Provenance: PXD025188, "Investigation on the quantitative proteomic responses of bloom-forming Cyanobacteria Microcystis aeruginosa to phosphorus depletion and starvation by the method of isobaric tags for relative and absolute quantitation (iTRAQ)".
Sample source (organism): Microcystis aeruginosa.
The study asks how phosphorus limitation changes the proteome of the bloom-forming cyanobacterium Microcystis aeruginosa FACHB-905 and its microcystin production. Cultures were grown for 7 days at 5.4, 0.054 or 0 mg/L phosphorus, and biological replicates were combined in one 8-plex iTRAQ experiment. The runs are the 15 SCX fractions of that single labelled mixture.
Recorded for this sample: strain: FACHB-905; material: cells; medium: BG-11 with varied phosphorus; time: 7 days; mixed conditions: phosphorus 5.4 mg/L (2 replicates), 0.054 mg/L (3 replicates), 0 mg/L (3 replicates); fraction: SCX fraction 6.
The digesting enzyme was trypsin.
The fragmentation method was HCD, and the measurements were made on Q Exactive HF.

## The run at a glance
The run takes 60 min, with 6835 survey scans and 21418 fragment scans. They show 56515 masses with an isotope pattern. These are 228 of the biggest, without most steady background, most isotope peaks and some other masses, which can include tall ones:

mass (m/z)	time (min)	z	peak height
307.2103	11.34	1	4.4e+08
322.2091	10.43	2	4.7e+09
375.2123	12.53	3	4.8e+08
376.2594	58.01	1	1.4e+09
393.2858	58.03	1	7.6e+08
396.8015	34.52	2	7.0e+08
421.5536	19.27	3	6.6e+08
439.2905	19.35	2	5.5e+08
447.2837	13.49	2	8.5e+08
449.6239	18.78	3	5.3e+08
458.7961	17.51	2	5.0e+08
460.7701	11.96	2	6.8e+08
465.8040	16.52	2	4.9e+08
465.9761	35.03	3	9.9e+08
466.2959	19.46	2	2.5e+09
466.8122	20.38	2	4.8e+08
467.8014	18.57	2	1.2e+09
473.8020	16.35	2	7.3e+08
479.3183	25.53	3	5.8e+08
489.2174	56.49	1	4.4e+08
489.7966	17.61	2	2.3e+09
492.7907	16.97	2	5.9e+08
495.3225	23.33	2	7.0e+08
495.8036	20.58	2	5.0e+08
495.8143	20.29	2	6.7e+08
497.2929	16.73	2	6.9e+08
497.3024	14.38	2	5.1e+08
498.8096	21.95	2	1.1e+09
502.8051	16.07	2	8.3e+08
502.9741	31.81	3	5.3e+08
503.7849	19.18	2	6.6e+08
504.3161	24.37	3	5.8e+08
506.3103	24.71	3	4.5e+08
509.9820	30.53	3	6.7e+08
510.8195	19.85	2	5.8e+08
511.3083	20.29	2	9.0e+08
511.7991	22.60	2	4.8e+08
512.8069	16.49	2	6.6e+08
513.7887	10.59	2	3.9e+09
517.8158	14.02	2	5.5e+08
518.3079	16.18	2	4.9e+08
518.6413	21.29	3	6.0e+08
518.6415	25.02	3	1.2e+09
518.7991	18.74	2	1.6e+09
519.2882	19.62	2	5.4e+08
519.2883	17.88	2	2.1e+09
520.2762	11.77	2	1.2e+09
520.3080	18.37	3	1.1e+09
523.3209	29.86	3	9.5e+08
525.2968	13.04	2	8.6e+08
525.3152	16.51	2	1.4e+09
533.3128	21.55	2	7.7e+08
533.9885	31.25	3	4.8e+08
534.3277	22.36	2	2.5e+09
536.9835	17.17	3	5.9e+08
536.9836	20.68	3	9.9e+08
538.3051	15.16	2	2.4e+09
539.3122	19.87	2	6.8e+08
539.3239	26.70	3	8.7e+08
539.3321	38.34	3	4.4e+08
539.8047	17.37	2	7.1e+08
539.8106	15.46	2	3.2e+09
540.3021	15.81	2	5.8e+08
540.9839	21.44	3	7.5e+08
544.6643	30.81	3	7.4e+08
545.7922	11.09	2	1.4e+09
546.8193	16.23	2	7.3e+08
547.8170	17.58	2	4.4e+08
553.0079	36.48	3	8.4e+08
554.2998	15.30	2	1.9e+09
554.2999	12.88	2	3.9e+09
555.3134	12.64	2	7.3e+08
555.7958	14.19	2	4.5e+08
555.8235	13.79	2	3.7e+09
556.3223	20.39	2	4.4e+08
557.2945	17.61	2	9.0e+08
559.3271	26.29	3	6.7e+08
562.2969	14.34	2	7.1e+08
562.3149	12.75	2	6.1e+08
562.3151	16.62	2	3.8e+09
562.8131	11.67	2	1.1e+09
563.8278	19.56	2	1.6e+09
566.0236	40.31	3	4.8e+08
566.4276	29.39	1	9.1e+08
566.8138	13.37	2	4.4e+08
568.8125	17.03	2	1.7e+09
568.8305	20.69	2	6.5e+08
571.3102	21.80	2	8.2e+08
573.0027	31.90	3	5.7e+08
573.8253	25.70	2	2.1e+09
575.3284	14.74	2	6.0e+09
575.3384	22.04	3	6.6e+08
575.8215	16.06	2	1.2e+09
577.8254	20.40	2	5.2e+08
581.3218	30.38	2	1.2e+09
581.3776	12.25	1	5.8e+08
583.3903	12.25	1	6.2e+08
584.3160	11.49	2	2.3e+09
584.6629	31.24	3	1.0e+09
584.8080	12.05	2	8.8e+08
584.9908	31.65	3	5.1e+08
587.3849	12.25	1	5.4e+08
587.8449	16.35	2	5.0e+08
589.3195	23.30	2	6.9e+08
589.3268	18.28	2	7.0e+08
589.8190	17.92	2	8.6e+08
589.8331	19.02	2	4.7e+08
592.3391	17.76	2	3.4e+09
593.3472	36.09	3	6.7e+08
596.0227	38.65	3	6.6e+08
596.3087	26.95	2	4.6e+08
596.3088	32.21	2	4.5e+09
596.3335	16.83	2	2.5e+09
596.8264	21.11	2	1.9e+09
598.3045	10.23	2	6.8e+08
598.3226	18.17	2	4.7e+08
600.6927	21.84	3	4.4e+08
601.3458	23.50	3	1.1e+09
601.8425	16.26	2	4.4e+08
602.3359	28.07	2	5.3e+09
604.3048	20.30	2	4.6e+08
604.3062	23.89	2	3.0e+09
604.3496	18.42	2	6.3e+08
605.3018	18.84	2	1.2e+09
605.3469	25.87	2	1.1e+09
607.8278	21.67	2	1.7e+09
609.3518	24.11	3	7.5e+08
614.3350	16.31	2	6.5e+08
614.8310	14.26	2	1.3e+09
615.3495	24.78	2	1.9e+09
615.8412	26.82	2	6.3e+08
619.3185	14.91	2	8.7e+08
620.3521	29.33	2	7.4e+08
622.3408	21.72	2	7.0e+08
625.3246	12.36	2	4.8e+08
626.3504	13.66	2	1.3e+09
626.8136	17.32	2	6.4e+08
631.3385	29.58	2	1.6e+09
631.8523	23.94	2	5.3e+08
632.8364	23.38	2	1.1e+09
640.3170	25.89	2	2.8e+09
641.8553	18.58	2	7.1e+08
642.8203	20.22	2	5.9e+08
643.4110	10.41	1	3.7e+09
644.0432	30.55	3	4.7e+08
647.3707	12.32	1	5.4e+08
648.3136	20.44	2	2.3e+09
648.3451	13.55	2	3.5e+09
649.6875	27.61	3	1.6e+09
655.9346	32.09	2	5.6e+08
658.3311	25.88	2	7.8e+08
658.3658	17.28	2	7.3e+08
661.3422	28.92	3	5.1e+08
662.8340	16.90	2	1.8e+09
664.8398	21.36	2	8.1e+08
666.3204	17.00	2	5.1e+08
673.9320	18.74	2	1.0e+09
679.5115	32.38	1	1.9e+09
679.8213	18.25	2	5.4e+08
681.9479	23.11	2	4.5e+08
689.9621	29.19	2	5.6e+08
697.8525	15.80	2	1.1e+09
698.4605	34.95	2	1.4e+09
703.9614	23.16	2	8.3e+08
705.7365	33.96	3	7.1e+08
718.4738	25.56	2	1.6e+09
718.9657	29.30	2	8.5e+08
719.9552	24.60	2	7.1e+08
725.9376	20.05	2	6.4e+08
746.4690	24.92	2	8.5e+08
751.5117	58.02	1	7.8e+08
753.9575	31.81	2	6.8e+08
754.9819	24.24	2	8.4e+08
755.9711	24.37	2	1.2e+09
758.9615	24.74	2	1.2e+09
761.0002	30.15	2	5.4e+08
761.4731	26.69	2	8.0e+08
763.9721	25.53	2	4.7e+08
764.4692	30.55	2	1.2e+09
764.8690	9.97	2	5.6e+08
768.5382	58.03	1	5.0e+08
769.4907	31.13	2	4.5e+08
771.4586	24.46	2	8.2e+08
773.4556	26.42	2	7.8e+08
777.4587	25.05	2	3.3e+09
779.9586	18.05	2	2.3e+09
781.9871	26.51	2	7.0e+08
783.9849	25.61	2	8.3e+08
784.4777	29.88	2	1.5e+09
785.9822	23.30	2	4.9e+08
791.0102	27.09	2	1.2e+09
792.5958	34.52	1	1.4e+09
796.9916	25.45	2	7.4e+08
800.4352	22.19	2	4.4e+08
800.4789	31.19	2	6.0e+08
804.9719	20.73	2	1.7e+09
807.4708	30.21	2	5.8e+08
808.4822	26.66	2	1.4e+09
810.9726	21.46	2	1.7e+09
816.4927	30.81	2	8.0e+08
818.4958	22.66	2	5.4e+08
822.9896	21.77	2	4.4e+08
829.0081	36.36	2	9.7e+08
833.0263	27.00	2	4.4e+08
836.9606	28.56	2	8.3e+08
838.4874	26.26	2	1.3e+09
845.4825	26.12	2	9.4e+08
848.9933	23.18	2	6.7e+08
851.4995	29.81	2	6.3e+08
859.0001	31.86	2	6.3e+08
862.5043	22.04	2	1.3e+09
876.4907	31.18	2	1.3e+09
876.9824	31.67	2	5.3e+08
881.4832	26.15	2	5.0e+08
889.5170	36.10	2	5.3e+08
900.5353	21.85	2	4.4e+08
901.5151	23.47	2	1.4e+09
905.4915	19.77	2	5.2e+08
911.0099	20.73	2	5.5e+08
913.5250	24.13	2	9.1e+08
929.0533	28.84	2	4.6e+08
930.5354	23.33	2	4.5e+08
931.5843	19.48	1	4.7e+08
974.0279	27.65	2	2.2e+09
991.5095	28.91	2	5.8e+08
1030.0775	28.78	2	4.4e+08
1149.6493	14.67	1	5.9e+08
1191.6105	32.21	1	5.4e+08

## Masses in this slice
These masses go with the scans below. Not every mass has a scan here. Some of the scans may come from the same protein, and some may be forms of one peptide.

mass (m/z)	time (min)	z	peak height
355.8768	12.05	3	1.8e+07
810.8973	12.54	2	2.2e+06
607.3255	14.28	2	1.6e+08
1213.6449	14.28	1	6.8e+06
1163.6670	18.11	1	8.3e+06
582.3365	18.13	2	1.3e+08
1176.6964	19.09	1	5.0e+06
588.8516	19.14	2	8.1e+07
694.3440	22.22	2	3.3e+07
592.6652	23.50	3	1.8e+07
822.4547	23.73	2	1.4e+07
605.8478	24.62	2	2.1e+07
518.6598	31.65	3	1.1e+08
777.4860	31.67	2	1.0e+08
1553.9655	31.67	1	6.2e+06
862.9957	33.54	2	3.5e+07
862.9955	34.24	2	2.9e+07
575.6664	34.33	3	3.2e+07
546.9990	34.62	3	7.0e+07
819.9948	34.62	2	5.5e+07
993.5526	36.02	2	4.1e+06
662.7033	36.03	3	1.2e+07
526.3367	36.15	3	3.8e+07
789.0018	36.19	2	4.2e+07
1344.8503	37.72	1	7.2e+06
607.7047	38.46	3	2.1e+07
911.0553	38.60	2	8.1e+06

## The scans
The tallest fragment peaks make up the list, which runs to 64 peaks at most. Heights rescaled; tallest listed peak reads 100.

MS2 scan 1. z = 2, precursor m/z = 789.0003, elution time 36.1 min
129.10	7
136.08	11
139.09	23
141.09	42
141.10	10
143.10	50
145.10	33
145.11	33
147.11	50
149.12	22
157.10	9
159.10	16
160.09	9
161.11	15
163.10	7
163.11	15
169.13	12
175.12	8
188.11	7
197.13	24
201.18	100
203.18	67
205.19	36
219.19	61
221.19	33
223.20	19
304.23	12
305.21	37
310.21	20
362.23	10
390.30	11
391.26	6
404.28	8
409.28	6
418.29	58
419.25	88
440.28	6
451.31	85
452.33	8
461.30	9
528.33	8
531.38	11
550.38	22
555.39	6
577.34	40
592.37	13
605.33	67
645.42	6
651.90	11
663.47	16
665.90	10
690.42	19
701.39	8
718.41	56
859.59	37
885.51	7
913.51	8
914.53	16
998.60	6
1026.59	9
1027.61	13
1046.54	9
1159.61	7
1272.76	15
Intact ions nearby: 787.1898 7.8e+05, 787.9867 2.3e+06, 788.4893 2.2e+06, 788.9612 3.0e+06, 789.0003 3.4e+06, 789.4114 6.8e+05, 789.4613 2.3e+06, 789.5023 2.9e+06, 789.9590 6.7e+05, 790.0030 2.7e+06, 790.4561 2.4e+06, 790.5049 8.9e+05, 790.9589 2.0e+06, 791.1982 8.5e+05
Candidate: [+304.2054]-NWLPVIVK[+304.2054] - 0.99
Source protein: Rho termination factor-like N-terminal domain-containing protein (MAE_42910, B0JSF5)
Fragment ions: 419.25 = b(1); 451.31 = y(1); 605.33 = b(2); 718.41 = b(3); 577.34 = a(2); 859.59 = y(5); 305.21 = whole tag; 550.38 = y(2); 310.21 = LPV internal; 690.42 = a(3); 663.47 = y(3); 914.53 = b(5); 1027.61 = b(6); 701.39 = b(3)-NH3; 391.26 = a(1)

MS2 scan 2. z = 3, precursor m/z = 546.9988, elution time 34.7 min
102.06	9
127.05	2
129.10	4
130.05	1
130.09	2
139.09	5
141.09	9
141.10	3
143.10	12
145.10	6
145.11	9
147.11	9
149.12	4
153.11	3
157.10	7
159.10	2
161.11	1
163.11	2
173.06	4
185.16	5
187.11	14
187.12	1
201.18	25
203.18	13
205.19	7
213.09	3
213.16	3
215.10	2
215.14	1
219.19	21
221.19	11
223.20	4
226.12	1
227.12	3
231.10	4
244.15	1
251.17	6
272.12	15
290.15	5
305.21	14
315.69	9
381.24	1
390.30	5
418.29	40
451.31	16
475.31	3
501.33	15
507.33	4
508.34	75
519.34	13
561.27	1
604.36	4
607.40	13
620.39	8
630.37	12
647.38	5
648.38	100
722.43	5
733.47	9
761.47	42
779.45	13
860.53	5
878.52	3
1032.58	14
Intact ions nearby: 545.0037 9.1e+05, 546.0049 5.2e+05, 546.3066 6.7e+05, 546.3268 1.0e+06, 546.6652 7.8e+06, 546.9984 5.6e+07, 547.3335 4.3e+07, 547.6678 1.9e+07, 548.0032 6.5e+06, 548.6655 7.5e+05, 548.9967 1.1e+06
Candidate: [+304.2054]-LTEIVGDVGK[+304.2054] - 0.99
Source protein: Argininosuccinate lyase (argH, B0JXI2)
Fragment ions: 648.38 = b(3); 508.34 = y(2); 761.47 = b(4); 418.29 = b(1); 451.31 = y(1); 272.12 = VGD internal; 501.33 = b(2)-H2O; 1032.58 = b(7); 305.21 = whole tag; 187.11 = DV-CO internal; 779.45 = y(5); 519.34 = b(2); 607.40 = y(3); 630.37 = b(3)-H2O; 102.06 = immonium E; 733.47 = a(4); 620.39 = a(3); 157.10 = VG internal; 722.43 = y(4); 185.16 = IV-CO internal; 860.53 = b(5); 390.30 = a(1); 231.10 = TE internal; 129.10 = VG-CO internal; 173.06 = GD internal; 878.52 = y(6); 213.16 = IV internal; 213.09 = TE-H2O internal; 215.10 = DV internal

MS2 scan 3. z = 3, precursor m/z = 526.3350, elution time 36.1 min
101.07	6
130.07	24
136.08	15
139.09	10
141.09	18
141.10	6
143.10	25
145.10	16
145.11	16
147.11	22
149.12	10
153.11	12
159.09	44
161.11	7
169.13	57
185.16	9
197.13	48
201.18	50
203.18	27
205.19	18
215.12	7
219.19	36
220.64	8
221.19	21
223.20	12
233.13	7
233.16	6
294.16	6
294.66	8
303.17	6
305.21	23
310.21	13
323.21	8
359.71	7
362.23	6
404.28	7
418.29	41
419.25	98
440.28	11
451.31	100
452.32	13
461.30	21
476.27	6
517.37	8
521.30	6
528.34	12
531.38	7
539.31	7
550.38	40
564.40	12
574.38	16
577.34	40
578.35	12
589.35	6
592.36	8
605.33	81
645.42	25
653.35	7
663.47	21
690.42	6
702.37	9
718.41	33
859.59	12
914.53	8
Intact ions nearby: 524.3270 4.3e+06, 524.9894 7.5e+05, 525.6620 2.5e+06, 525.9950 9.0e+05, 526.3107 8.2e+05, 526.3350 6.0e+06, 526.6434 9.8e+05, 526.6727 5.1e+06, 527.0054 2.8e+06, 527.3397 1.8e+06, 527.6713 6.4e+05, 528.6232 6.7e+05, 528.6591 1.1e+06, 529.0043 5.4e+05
The same neutral mass as scan 1, at another charge and at about the same time. Shared peaks include scan 1's b(1), b(2), b(3), b(5), y(1), y(2), y(3) and y(5).
Candidate: [+304.2054]-NWLPVIVK[+304.2054] - 0.99
Source protein: Rho termination factor-like N-terminal domain-containing protein (MAE_42910, B0JSF5)
Fragment ions: 451.31 = y(1); 419.25 = b(1); 605.33 = b(2); 159.09 = immonium W; 550.38 = y(2); 577.34 = a(2); 718.41 = b(3); 305.21 = whole tag; 663.47 = y(3); 310.21 = LPV internal; 859.59 = y(5); 914.53 = b(5); 690.42 = a(3)

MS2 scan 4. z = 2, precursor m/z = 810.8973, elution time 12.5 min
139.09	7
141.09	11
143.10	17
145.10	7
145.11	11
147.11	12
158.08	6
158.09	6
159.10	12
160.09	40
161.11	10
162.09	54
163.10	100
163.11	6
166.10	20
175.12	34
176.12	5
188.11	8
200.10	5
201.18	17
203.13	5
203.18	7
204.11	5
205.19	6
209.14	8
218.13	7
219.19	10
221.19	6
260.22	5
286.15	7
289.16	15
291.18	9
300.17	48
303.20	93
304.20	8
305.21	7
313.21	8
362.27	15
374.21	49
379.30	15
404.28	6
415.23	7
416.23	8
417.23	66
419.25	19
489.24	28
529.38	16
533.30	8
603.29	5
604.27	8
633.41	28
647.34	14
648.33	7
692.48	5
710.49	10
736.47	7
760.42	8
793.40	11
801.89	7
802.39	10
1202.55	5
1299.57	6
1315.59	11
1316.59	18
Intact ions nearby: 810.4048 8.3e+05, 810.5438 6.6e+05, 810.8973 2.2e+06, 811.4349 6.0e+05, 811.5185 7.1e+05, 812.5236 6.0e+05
Candidate: [+304.2054]-NNNIQQ[+0.9840]N[+0.9840]DAQR - 0.55 or [+304.2054]-NNNIQ[+0.9840]QN[+0.9840]DAQR - 0.35
The doubt is over which residue is modified.
Source protein: Acetylglutamate kinase (argB, B0JHB1)
Fragment ions, assuming the first: 374.21 = y(3); 175.12 = y(1); 489.24 = y(4); 419.25 = b(1); 647.34 = b(3); 802.39 = parent-NH3++; 604.27 = y(5); 533.30 = b(2); 760.42 = b(4); 286.15 = y(2)-NH3; 801.89 = parent-H2O++; 158.09 = y(1)-NH3; 1202.55 = y(10)

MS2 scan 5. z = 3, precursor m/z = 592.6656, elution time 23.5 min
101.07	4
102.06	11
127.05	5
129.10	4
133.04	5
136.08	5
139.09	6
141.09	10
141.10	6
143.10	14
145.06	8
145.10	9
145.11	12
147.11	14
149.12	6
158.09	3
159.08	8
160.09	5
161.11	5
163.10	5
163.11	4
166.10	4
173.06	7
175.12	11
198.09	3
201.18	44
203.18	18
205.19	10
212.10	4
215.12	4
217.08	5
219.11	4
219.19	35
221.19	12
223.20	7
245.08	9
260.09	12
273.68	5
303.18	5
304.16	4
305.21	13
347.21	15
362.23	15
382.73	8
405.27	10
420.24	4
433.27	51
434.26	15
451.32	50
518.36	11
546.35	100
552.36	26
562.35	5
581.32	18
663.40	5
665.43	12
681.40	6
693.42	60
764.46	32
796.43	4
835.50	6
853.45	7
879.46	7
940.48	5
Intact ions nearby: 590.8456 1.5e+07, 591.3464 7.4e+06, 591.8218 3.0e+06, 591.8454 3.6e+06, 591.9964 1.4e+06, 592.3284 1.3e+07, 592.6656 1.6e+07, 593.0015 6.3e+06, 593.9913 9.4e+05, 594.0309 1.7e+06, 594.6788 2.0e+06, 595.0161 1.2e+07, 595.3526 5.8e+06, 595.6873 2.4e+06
Candidate: [+304.2054]-GALFAASGDETK[+304.2054] isolated at M+1 - 0.99
Source protein: Beta sliding clamp (dnaN, B0JPW5)
Fragment ions: 546.35 = b(3); 693.42 = b(4); 433.27 = b(2); 451.32 = y(1); 764.46 = b(5); 552.36 = y(2); 362.23 = b(1); 305.21 = whole tag; 260.09 = SGD internal; 665.43 = a(4); 102.06 = immonium E; 518.36 = a(3); 405.27 = a(2); 245.08 = DE internal; 145.06 = SG internal; 159.08 = AS internal; 173.06 = GD internal; 853.45 = y(5); 681.40 = y(3); 835.50 = b(6); 127.05 = SG-H2O internal; 663.40 = y(3)-H2O; 217.08 = DE-CO internal; 940.48 = y(6); 219.11 = FA internal; 796.43 = y(4)

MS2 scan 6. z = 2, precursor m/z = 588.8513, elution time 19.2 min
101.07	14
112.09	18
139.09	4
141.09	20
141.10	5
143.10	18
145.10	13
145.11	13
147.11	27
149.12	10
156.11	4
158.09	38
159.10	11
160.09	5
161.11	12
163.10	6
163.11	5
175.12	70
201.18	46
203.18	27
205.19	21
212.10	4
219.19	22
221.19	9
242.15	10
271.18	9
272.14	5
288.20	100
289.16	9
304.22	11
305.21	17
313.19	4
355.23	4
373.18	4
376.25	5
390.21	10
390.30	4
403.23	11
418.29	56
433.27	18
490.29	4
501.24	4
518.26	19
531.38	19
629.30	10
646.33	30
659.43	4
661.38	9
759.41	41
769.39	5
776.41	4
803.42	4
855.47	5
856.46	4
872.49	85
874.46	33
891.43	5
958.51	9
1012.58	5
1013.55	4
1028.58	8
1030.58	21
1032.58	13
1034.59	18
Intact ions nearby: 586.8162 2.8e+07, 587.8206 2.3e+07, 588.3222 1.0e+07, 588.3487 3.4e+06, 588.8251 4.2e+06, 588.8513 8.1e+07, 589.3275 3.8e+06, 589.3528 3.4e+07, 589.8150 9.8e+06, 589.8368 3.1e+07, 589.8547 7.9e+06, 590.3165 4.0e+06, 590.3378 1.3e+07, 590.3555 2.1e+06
Candidate: [+304.2054]-LLQQTGGR - 0.90
Source protein: Rho termination factor-like N-terminal domain-containing protein (MAE_42910, B0JSF5)
Fragment ions: 175.12 = y(1); 418.29 = b(1); 759.41 = y(7); 158.09 = y(1)-NH3; 646.33 = y(6); 518.26 = y(5); 531.38 = b(2); 112.09 = immonium R-NH3; 101.07 = immonium Q; 629.30 = y(6)-NH3; 390.21 = y(4); 289.16 = y(3); 272.14 = y(3)-NH3; 390.30 = a(1); 373.18 = y(4)-NH3; 659.43 = b(3); 501.24 = y(5)-NH3

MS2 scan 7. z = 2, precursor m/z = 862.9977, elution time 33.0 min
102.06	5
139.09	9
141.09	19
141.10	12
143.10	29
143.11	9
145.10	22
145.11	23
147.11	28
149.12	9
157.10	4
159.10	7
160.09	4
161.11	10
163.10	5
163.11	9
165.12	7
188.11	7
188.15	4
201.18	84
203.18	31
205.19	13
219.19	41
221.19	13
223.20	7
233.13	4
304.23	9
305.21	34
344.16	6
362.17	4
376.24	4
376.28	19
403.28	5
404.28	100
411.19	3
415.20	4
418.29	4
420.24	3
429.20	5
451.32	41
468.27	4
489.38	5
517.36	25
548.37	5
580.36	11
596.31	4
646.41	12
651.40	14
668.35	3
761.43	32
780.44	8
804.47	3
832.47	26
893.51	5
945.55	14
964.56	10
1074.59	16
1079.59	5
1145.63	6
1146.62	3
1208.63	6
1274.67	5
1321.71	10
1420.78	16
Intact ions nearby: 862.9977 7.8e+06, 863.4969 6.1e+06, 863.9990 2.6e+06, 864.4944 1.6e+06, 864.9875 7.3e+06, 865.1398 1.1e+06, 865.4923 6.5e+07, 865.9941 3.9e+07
Candidate: [+304.2054]-VIEDALEAEK[+304.2054] - 0.99
Source protein: Protein Thf1 (psb29, B0JTG0)
Fragment ions: 404.28 = b(1); 451.32 = y(1); 305.21 = whole tag; 761.43 = b(4); 832.47 = b(5); 517.36 = b(2); 376.28 = a(1); 1074.59 = b(7); 651.40 = y(3); 945.55 = b(6); 646.41 = b(3); 580.36 = y(2); 964.56 = y(6); 1321.71 = y(9); 780.44 = y(4); 1145.63 = b(8); 1208.63 = y(8); 893.51 = y(5); 102.06 = immonium E; 429.20 = IEDA internal; 1274.67 = b(9); 1079.59 = y(7); 596.31 = y(8)-NH3++; 804.47 = a(5)

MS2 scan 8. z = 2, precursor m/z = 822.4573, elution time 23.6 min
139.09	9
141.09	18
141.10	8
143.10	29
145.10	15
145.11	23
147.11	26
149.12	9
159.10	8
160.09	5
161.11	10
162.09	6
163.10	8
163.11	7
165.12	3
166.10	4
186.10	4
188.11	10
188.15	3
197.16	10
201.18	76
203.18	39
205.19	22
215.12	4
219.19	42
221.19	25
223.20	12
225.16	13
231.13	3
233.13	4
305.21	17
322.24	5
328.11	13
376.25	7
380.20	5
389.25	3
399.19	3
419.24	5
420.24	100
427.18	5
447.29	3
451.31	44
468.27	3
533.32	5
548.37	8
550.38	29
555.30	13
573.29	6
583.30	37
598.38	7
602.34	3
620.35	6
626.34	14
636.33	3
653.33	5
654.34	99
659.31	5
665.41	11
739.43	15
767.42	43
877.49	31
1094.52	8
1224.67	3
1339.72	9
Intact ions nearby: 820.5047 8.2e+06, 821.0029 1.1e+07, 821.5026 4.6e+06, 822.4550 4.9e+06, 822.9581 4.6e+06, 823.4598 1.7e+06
Candidate: [+304.2054]-DYAIPDDVK[+304.2054] - 0.99
Source protein: Magnesium chelatase (MAE_36700, B0JNR2)
Fragment ions: 420.24 = b(1); 654.34 = b(3); 451.31 = y(1); 767.42 = b(4); 583.30 = b(2); 877.49 = y(5); 550.38 = y(2); 305.21 = whole tag; 739.43 = a(4); 626.34 = a(3); 328.11 = PDD internal; 555.30 = a(2); 665.41 = y(3); 1094.52 = b(7); 427.18 = PDDV internal; 636.33 = b(3)-H2O; 1224.67 = y(8)

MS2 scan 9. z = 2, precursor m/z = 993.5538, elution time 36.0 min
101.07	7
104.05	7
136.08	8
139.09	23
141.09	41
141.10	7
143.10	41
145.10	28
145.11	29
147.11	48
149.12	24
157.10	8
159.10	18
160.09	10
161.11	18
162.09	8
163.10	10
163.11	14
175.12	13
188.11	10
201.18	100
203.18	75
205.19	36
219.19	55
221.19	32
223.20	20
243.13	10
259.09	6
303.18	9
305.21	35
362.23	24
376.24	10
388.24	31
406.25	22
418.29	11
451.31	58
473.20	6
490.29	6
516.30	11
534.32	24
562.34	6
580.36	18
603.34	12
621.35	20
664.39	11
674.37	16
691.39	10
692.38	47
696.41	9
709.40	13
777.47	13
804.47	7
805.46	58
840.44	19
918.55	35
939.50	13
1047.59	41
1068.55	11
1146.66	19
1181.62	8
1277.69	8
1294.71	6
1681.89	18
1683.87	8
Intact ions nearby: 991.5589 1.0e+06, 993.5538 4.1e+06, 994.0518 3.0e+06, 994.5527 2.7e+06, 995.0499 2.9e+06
Candidate: [+304.2054]-TQSALLEVMEEK[+304.2054] - 0.99
Source protein: Magnesium chelatase (MAE_36700, B0JNR2)
Fragment ions: 451.31 = y(1); 805.46 = b(5); 692.38 = b(4); 1047.59 = b(7); 918.55 = b(6); 305.21 = whole tag; 534.32 = b(2); 406.25 = b(1); 621.35 = b(3); 1146.66 = b(8); 840.44 = y(4); 580.36 = y(2); 674.37 = b(4)-H2O; 939.50 = y(5); 709.40 = y(3); 777.47 = a(5); 603.34 = b(3)-H2O; 516.30 = b(2)-H2O; 664.39 = a(4); 1068.55 = y(6); 691.39 = y(3)-H2O; 1277.69 = b(9); 1181.62 = y(7); 101.07 = immonium Q; 104.05 = immonium M; 1294.71 = y(8); 562.34 = y(2)-H2O

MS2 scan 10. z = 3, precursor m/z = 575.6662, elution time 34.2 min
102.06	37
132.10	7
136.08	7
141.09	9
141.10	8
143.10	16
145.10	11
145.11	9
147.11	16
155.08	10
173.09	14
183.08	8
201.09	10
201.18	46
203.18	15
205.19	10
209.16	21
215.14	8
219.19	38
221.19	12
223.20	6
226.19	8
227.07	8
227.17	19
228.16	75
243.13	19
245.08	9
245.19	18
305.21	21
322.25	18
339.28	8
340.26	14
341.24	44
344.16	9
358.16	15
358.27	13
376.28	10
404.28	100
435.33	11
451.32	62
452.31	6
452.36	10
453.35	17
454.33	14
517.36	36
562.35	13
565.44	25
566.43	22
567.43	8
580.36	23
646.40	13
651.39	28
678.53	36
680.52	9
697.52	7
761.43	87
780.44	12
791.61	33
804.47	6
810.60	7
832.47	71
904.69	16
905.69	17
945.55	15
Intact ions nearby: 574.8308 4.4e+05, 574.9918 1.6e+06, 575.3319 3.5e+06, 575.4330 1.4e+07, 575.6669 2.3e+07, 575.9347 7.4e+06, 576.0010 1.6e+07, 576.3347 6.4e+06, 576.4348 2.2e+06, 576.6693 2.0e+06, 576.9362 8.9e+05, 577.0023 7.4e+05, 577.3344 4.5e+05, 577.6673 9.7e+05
Same neutral mass as scan 7, at another charge. The peaks in common include scan 7's b(3), b(4), b(5), b(6), y(1), y(2), y(3) and y(4).
Candidate: [+304.2054]-VIEDALEAEK[+304.2054] - 0.99
Source protein: Protein Thf1 (psb29, B0JTG0)
Fragment ions: 404.28 = b(1); 761.43 = b(4); 832.47 = b(5); 451.32 = y(1); 102.06 = immonium E; 517.36 = b(2); 651.39 = y(3); 580.36 = y(2); 305.21 = whole tag; 945.55 = b(6); 358.16 = IED internal; 646.40 = b(3); 562.35 = y(2)-H2O; 780.44 = y(4); 376.28 = a(1); 804.47 = a(5)

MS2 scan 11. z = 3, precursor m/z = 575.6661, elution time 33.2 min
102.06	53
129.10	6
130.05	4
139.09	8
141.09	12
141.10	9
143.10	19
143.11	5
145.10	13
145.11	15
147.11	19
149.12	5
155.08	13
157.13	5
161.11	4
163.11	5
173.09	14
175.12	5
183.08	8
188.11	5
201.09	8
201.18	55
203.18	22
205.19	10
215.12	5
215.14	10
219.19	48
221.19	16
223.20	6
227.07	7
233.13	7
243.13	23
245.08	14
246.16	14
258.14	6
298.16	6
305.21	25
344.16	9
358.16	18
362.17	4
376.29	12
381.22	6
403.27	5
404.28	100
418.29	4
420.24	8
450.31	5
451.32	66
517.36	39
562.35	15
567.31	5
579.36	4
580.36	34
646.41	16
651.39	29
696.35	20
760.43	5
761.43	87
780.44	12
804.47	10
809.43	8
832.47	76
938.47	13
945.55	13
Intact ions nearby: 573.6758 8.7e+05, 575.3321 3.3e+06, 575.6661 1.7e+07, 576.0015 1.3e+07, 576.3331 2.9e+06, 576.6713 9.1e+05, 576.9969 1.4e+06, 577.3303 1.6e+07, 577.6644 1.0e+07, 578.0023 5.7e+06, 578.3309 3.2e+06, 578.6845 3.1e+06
Same precursor as scan 10. The peaks in common include that scan's b(3), b(4), b(5), b(6), y(1), y(2), y(3) and y(4).
Candidate: [+304.2054]-VIEDALEAEK[+304.2054] - 0.99
Source protein: Protein Thf1 (psb29, B0JTG0)
Fragment ions: 404.28 = b(1); 761.43 = b(4); 832.47 = b(5); 451.32 = y(1); 102.06 = immonium E; 517.36 = b(2); 580.36 = y(2); 651.39 = y(3); 305.21 = whole tag; 243.13 = IE internal; 358.16 = IED internal; 646.41 = b(3); 562.35 = y(2)-H2O; 245.08 = ED internal; 173.09 = EA-CO internal; 945.55 = b(6); 376.29 = a(1); 780.44 = y(4); 804.47 = a(5); 215.14 = IE-CO internal; 201.09 = EA internal; 183.08 = EA-H2O internal; 227.07 = ED-H2O internal

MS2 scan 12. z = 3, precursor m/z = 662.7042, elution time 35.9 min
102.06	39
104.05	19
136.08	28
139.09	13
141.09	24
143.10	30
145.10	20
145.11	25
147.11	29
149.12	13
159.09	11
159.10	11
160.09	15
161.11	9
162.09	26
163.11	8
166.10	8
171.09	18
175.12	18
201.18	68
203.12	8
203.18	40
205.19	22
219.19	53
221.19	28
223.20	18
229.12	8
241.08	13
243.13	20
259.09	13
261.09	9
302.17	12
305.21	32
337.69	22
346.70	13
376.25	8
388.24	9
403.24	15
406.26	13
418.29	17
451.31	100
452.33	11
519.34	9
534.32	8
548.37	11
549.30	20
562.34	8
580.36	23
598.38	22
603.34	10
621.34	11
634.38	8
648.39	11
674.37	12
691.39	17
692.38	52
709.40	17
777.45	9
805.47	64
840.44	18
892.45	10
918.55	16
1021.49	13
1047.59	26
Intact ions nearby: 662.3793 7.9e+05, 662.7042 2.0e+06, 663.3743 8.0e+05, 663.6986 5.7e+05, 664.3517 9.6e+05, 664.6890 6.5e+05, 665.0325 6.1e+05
Same neutral mass as scan 9, in a different charge state and at about the same time. The peaks in common include scan 9's b(4), b(5), b(6), b(7), y(1), y(2), y(3) and y(4).
Candidate: [+304.2054]-TQSALLEVMEEK[+304.2054] - 0.99
Source protein: Magnesium chelatase (MAE_36700, B0JNR2)
Fragment ions: 451.31 = y(1); 805.47 = b(5); 692.38 = b(4); 102.06 = immonium E; 305.21 = whole tag; 1047.59 = b(7); 580.36 = y(2); 104.05 = immonium M; 840.44 = y(4); 691.39 = y(3)-H2O; 709.40 = y(3); 918.55 = b(6); 406.26 = b(1); 674.37 = b(4)-H2O; 621.34 = b(3); 603.34 = b(3)-H2O; 562.34 = y(2)-H2O; 534.32 = b(2)

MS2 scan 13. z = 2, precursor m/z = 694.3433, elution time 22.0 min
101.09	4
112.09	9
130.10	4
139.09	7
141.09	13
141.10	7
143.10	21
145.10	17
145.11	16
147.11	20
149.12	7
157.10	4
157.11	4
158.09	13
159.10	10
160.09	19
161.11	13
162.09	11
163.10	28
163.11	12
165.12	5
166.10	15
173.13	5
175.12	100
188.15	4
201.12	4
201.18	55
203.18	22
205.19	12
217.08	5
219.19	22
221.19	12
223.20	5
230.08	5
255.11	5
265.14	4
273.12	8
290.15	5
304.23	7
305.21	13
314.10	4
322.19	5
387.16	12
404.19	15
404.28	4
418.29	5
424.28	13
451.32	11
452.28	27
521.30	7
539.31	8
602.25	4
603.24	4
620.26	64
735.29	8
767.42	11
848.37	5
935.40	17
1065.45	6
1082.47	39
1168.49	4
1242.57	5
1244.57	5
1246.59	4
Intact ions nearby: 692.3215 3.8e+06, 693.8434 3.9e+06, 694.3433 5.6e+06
Candidate: [+304.2054]-FSLDSENDR isolated at M+1 - 0.99
Source protein: Beta sliding clamp (dnaN, B0JPW5)
Fragment ions: 175.12 = y(1); 620.26 = y(5); 452.28 = b(1); 935.40 = y(8); 404.19 = y(3); 305.21 = whole tag; 424.28 = a(1); 158.09 = y(1)-NH3; 387.16 = y(3)-NH3; 767.42 = b(4); 112.09 = immonium R-NH3; 735.29 = y(6); 539.31 = b(2); 273.12 = y(2)-NH3; 521.30 = b(2)-H2O; 290.15 = y(2); 848.37 = y(7); 602.25 = y(5)-H2O; 603.24 = y(5)-NH3; 157.11 = y(1)-H2O

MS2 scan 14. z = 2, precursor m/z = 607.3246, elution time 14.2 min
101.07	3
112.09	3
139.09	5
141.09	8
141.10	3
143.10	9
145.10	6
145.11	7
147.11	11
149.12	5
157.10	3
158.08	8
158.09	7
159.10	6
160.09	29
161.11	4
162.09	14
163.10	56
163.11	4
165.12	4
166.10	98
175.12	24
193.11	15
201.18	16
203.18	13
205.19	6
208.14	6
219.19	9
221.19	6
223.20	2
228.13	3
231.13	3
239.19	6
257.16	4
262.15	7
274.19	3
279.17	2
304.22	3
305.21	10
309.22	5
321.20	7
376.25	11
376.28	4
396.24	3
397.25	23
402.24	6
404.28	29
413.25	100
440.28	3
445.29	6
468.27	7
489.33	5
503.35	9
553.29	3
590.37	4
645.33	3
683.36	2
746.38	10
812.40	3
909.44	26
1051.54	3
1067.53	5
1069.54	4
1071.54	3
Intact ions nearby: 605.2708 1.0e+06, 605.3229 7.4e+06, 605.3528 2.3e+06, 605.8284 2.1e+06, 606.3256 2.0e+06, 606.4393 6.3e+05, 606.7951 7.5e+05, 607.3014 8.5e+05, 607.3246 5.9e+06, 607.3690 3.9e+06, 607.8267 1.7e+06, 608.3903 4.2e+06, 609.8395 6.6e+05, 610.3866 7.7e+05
Candidate: [+304.2054]-YTNEQVR - 0.90
Source protein: Mo-dependent nitrogenase-like (MAE_18160, B0JWF8)
Fragment ions: 175.12 = y(1); 746.38 = y(6); 158.09 = y(1)-NH3; 468.27 = b(1); 402.24 = y(3); 257.16 = y(2)-NH3; 274.19 = y(2); 440.28 = a(1); 112.09 = immonium R-NH3; 645.33 = y(5); 101.07 = immonium Q; 812.40 = b(4); 683.36 = b(3)

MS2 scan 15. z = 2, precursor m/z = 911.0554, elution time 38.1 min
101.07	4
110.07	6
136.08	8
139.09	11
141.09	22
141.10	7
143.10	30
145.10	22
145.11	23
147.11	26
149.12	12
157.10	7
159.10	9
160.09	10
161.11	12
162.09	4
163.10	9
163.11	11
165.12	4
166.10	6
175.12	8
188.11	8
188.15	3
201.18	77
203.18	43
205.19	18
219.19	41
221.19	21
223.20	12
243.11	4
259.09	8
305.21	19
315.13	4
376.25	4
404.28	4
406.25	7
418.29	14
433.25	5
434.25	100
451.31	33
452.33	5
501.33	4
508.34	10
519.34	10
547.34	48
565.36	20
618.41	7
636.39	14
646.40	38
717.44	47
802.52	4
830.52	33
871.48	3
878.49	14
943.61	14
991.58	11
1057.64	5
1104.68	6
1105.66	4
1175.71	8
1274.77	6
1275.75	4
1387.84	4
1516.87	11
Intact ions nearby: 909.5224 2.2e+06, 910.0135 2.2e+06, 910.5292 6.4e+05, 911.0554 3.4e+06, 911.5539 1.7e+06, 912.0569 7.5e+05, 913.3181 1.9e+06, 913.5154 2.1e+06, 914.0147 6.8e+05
Candidate: [+304.2054]-EIVALINQAGGK[+304.2054] - 0.99
Source protein: Acetylglutamate kinase (argB, B0JHB1)
Fragment ions: 434.25 = b(1); 547.34 = b(2); 717.44 = b(4); 646.40 = b(3); 830.52 = b(5); 451.31 = y(1); 565.36 = y(3); 305.21 = whole tag; 636.39 = y(4); 943.61 = b(6); 878.49 = y(6); 991.58 = y(7); 519.34 = a(2); 508.34 = y(2); 1175.71 = y(9); 406.25 = a(1); 618.41 = a(3); 1274.77 = y(10); 1104.68 = y(8); 1057.64 = b(7); 243.11 = NQ internal; 101.07 = immonium Q; 1387.84 = y(11)

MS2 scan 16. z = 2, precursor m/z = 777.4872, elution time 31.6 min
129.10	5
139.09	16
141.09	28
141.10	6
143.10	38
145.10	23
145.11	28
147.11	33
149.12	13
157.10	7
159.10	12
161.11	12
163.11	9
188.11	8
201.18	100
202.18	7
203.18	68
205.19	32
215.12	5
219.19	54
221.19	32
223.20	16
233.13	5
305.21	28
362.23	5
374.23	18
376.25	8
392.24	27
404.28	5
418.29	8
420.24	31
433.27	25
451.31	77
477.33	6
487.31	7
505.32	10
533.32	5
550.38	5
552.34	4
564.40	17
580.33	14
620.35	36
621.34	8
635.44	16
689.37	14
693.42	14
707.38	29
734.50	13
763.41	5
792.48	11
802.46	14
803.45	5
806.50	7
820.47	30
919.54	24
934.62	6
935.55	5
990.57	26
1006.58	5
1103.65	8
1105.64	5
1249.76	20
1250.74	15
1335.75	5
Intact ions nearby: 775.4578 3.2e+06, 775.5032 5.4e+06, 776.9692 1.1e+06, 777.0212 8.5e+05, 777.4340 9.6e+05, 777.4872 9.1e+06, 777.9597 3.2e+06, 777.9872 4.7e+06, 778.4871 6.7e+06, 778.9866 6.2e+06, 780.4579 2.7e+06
Candidate: [+304.2054]-SLDSIVALK[+304.2054] - 0.99
Source protein: Rho termination factor-like N-terminal domain-containing protein (MAE_42910, B0JSF5)
Fragment ions: 451.31 = y(1); 620.35 = b(3); 820.47 = b(5); 707.38 = b(4); 305.21 = whole tag; 392.24 = b(1); 990.57 = b(7); 919.54 = b(6); 564.40 = y(2); 635.44 = y(3); 802.46 = b(5)-H2O; 689.37 = b(4)-H2O; 734.50 = y(4); 792.48 = a(5); 505.32 = b(2); 1103.65 = b(8); 487.31 = b(2)-H2O; 477.33 = a(2); 934.62 = y(6)

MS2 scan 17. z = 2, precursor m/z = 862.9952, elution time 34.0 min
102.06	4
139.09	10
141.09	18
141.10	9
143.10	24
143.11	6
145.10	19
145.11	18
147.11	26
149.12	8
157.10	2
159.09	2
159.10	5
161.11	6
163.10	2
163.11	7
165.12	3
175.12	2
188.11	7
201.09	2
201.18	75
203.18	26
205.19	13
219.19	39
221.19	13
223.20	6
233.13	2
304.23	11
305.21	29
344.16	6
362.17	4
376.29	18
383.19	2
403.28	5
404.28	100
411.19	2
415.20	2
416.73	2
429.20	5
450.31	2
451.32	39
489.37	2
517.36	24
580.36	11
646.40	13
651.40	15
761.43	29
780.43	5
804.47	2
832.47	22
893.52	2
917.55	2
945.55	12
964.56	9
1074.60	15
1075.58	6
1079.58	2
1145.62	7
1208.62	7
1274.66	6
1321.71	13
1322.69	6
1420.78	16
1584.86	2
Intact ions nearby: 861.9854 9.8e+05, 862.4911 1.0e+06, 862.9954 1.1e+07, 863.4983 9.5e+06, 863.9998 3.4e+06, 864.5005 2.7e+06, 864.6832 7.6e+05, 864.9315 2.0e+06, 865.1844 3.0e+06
Same neutral mass as scan 11, at another charge. Recurring here: that scan's b(3), b(4), b(5), b(6), y(1), y(2), y(3) and y(4).
Candidate: [+304.2054]-VIEDALEAEK[+304.2054] - 0.99
Source protein: Protein Thf1 (psb29, B0JTG0)
Fragment ions: 404.28 = b(1); 451.32 = y(1); 305.21 = whole tag; 761.43 = b(4); 517.36 = b(2); 832.47 = b(5); 376.29 = a(1); 1074.60 = b(7); 651.40 = y(3); 646.40 = b(3); 1321.71 = y(9); 945.55 = b(6); 580.36 = y(2); 964.56 = y(6); 1145.62 = b(8); 1208.62 = y(8); 1274.66 = b(9); 780.43 = y(4); 429.20 = IEDA internal; 102.06 = immonium E; 1079.58 = y(7); 489.37 = a(2); 893.52 = y(5); 917.55 = a(6); 201.09 = EA internal; 804.47 = a(5)

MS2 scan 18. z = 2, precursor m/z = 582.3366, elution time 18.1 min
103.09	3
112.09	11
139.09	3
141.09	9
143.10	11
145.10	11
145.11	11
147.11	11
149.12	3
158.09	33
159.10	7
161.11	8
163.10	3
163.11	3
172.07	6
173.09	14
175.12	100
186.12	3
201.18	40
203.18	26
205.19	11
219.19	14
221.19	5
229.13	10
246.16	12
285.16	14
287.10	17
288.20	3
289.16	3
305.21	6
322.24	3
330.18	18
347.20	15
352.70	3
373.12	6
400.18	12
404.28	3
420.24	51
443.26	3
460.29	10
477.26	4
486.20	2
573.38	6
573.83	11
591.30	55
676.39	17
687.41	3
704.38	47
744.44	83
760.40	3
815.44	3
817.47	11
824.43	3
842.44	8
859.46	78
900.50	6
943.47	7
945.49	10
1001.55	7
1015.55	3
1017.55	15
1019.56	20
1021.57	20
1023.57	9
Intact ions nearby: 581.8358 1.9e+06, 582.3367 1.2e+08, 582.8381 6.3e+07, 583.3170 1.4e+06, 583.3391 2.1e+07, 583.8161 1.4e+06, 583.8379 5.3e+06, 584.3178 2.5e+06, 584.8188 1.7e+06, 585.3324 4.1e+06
Candidate: [+304.2054]-DGNLITAR - 0.99
Source protein: Acetylglutamate kinase (argB, B0JHB1)
Fragment ions: 175.12 = y(1); 744.44 = y(7); 591.30 = b(3); 420.24 = b(1); 704.38 = b(4); 158.09 = y(1)-NH3; 330.18 = y(3)-NH3; 676.39 = a(4); 347.20 = y(3); 285.16 = GNL internal; 173.09 = TA internal; 246.16 = y(2); 112.09 = immonium R-NH3; 817.47 = b(5); 573.83 = parent-NH3++; 229.13 = y(2)-NH3; 460.29 = y(4); 900.50 = b(6)-H2O; 305.21 = whole tag; 172.07 = GN internal; 573.38 = y(5); 477.26 = b(2); 687.41 = y(6); 443.26 = y(4)-NH3

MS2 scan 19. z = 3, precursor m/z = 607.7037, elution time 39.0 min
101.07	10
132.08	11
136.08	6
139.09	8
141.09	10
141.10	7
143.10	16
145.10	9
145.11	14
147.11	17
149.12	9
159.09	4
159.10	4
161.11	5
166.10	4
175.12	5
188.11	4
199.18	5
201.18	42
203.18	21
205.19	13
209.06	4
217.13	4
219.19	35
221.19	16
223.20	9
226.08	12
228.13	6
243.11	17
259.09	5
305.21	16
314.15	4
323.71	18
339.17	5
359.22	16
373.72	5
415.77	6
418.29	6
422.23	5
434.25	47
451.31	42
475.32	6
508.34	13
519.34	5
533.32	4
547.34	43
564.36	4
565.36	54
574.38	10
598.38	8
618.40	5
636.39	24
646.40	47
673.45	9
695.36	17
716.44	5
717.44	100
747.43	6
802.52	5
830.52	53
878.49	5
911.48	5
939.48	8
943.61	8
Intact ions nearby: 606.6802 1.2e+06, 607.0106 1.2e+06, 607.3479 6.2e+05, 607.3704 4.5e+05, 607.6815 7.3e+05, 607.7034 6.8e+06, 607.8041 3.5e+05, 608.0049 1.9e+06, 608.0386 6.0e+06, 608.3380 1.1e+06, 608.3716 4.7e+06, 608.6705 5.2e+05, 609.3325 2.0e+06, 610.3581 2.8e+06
The same neutral mass as scan 15, at another charge. The peaks in common include scan 15's b(4), b(5), b(6), y(1), y(2), y(3), y(4) and y(6).
Candidate: [+304.2054]-EIVALINQAGGK[+304.2054] - 0.99
Source protein: Acetylglutamate kinase (argB, B0JHB1)
Fragment ions: 717.44 = b(4); 565.36 = y(3); 830.52 = b(5); 434.25 = b(1); 646.40 = b(3); 547.34 = b(2); 451.31 = y(1); 636.39 = y(4); 243.11 = NQ internal; 305.21 = whole tag; 508.34 = y(2); 101.07 = immonium Q; 943.61 = b(6); 747.43 = y(5)-NH3; 228.13 = IN internal; 519.34 = a(2); 618.40 = a(3); 802.52 = a(5); 878.49 = y(6); 314.15 = NQA internal

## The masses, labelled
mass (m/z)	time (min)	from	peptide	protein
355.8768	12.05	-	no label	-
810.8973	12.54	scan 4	[+304.2054]-NNNIQQ[+0.9840]N[+0.9840]DAQR (site uncertain)	argB
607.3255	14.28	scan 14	[+304.2054]-YTNEQVR	Mo-dependent nitrogenase-like (B0JWF8)
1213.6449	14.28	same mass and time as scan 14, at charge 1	[+304.2054]-YTNEQVR	Mo-dependent nitrogenase-like (B0JWF8)
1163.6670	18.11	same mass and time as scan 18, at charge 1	[+304.2054]-DGNLITAR	argB
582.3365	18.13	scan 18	[+304.2054]-DGNLITAR	argB
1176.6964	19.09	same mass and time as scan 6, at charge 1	[+304.2054]-LLQQTGGR	Rho termination factor-like N-terminal domain-containing protein (B0JSF5)
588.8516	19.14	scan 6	[+304.2054]-LLQQTGGR	Rho termination factor-like N-terminal domain-containing protein (B0JSF5)
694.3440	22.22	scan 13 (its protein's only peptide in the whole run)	[+304.2054]-FSLDSENDR isolated at M+1	dnaN (rests on one peptide)
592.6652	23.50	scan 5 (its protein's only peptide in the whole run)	[+304.2054]-GALFAASGDETK[+304.2054] isolated at M+1	dnaN (rests on one peptide)
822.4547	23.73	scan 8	[+304.2054]-DYAIPDDVK[+304.2054]	Magnesium chelatase (B0JNR2)
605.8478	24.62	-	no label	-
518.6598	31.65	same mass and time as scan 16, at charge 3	[+304.2054]-SLDSIVALK[+304.2054]	Rho termination factor-like N-terminal domain-containing protein (B0JSF5)
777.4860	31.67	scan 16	[+304.2054]-SLDSIVALK[+304.2054]	Rho termination factor-like N-terminal domain-containing protein (B0JSF5)
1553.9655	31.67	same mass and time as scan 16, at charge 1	[+304.2054]-SLDSIVALK[+304.2054]	Rho termination factor-like N-terminal domain-containing protein (B0JSF5)
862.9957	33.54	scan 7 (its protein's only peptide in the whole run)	[+304.2054]-VIEDALEAEK[+304.2054]	psb29 (rests on one peptide)
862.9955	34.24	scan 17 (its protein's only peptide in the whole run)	[+304.2054]-VIEDALEAEK[+304.2054]	psb29 (rests on one peptide)
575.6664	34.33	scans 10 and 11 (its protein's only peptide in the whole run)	[+304.2054]-VIEDALEAEK[+304.2054]	psb29 (rests on one peptide)
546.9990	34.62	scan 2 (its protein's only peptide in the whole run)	[+304.2054]-LTEIVGDVGK[+304.2054]	argH (rests on one peptide)
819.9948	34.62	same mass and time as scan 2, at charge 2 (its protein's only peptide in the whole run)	[+304.2054]-LTEIVGDVGK[+304.2054]	argH (rests on one peptide)
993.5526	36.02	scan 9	[+304.2054]-TQSALLEVMEEK[+304.2054]	Magnesium chelatase (B0JNR2)
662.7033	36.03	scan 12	[+304.2054]-TQSALLEVMEEK[+304.2054]	Magnesium chelatase (B0JNR2)
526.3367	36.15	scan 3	[+304.2054]-NWLPVIVK[+304.2054]	Rho termination factor-like N-terminal domain-containing protein (B0JSF5)
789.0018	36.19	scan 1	[+304.2054]-NWLPVIVK[+304.2054]	Rho termination factor-like N-terminal domain-containing protein (B0JSF5)
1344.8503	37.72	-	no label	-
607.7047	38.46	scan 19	[+304.2054]-EIVALINQAGGK[+304.2054]	argB
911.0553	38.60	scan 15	[+304.2054]-EIVALINQAGGK[+304.2054]	argB

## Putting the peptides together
- Scans 1, 3, 6 and 16: 3 peptides of Rho termination factor-like N-terminal domain-containing protein (MAE_42910, B0JSF5). These scans cover residues 36-51 and 151-159 of its 229 residues.
- Scans 4, 15, 18 and 19: 3 peptides of Acetylglutamate kinase (argB, B0JHB1). These scans cover residues 2-12, 112-123 and 131-138 of its 295 residues.
- Scans 5 and 13: 2 peptides of Beta sliding clamp (dnaN, B0JPW5). These scans cover residues 148-159 and 295-303 of its 382 residues.
- Scans 8, 9 and 12: 2 peptides of Magnesium chelatase (MAE_36700, B0JNR2). These scans cover residues 112-123 and 261-269 of its 307 residues.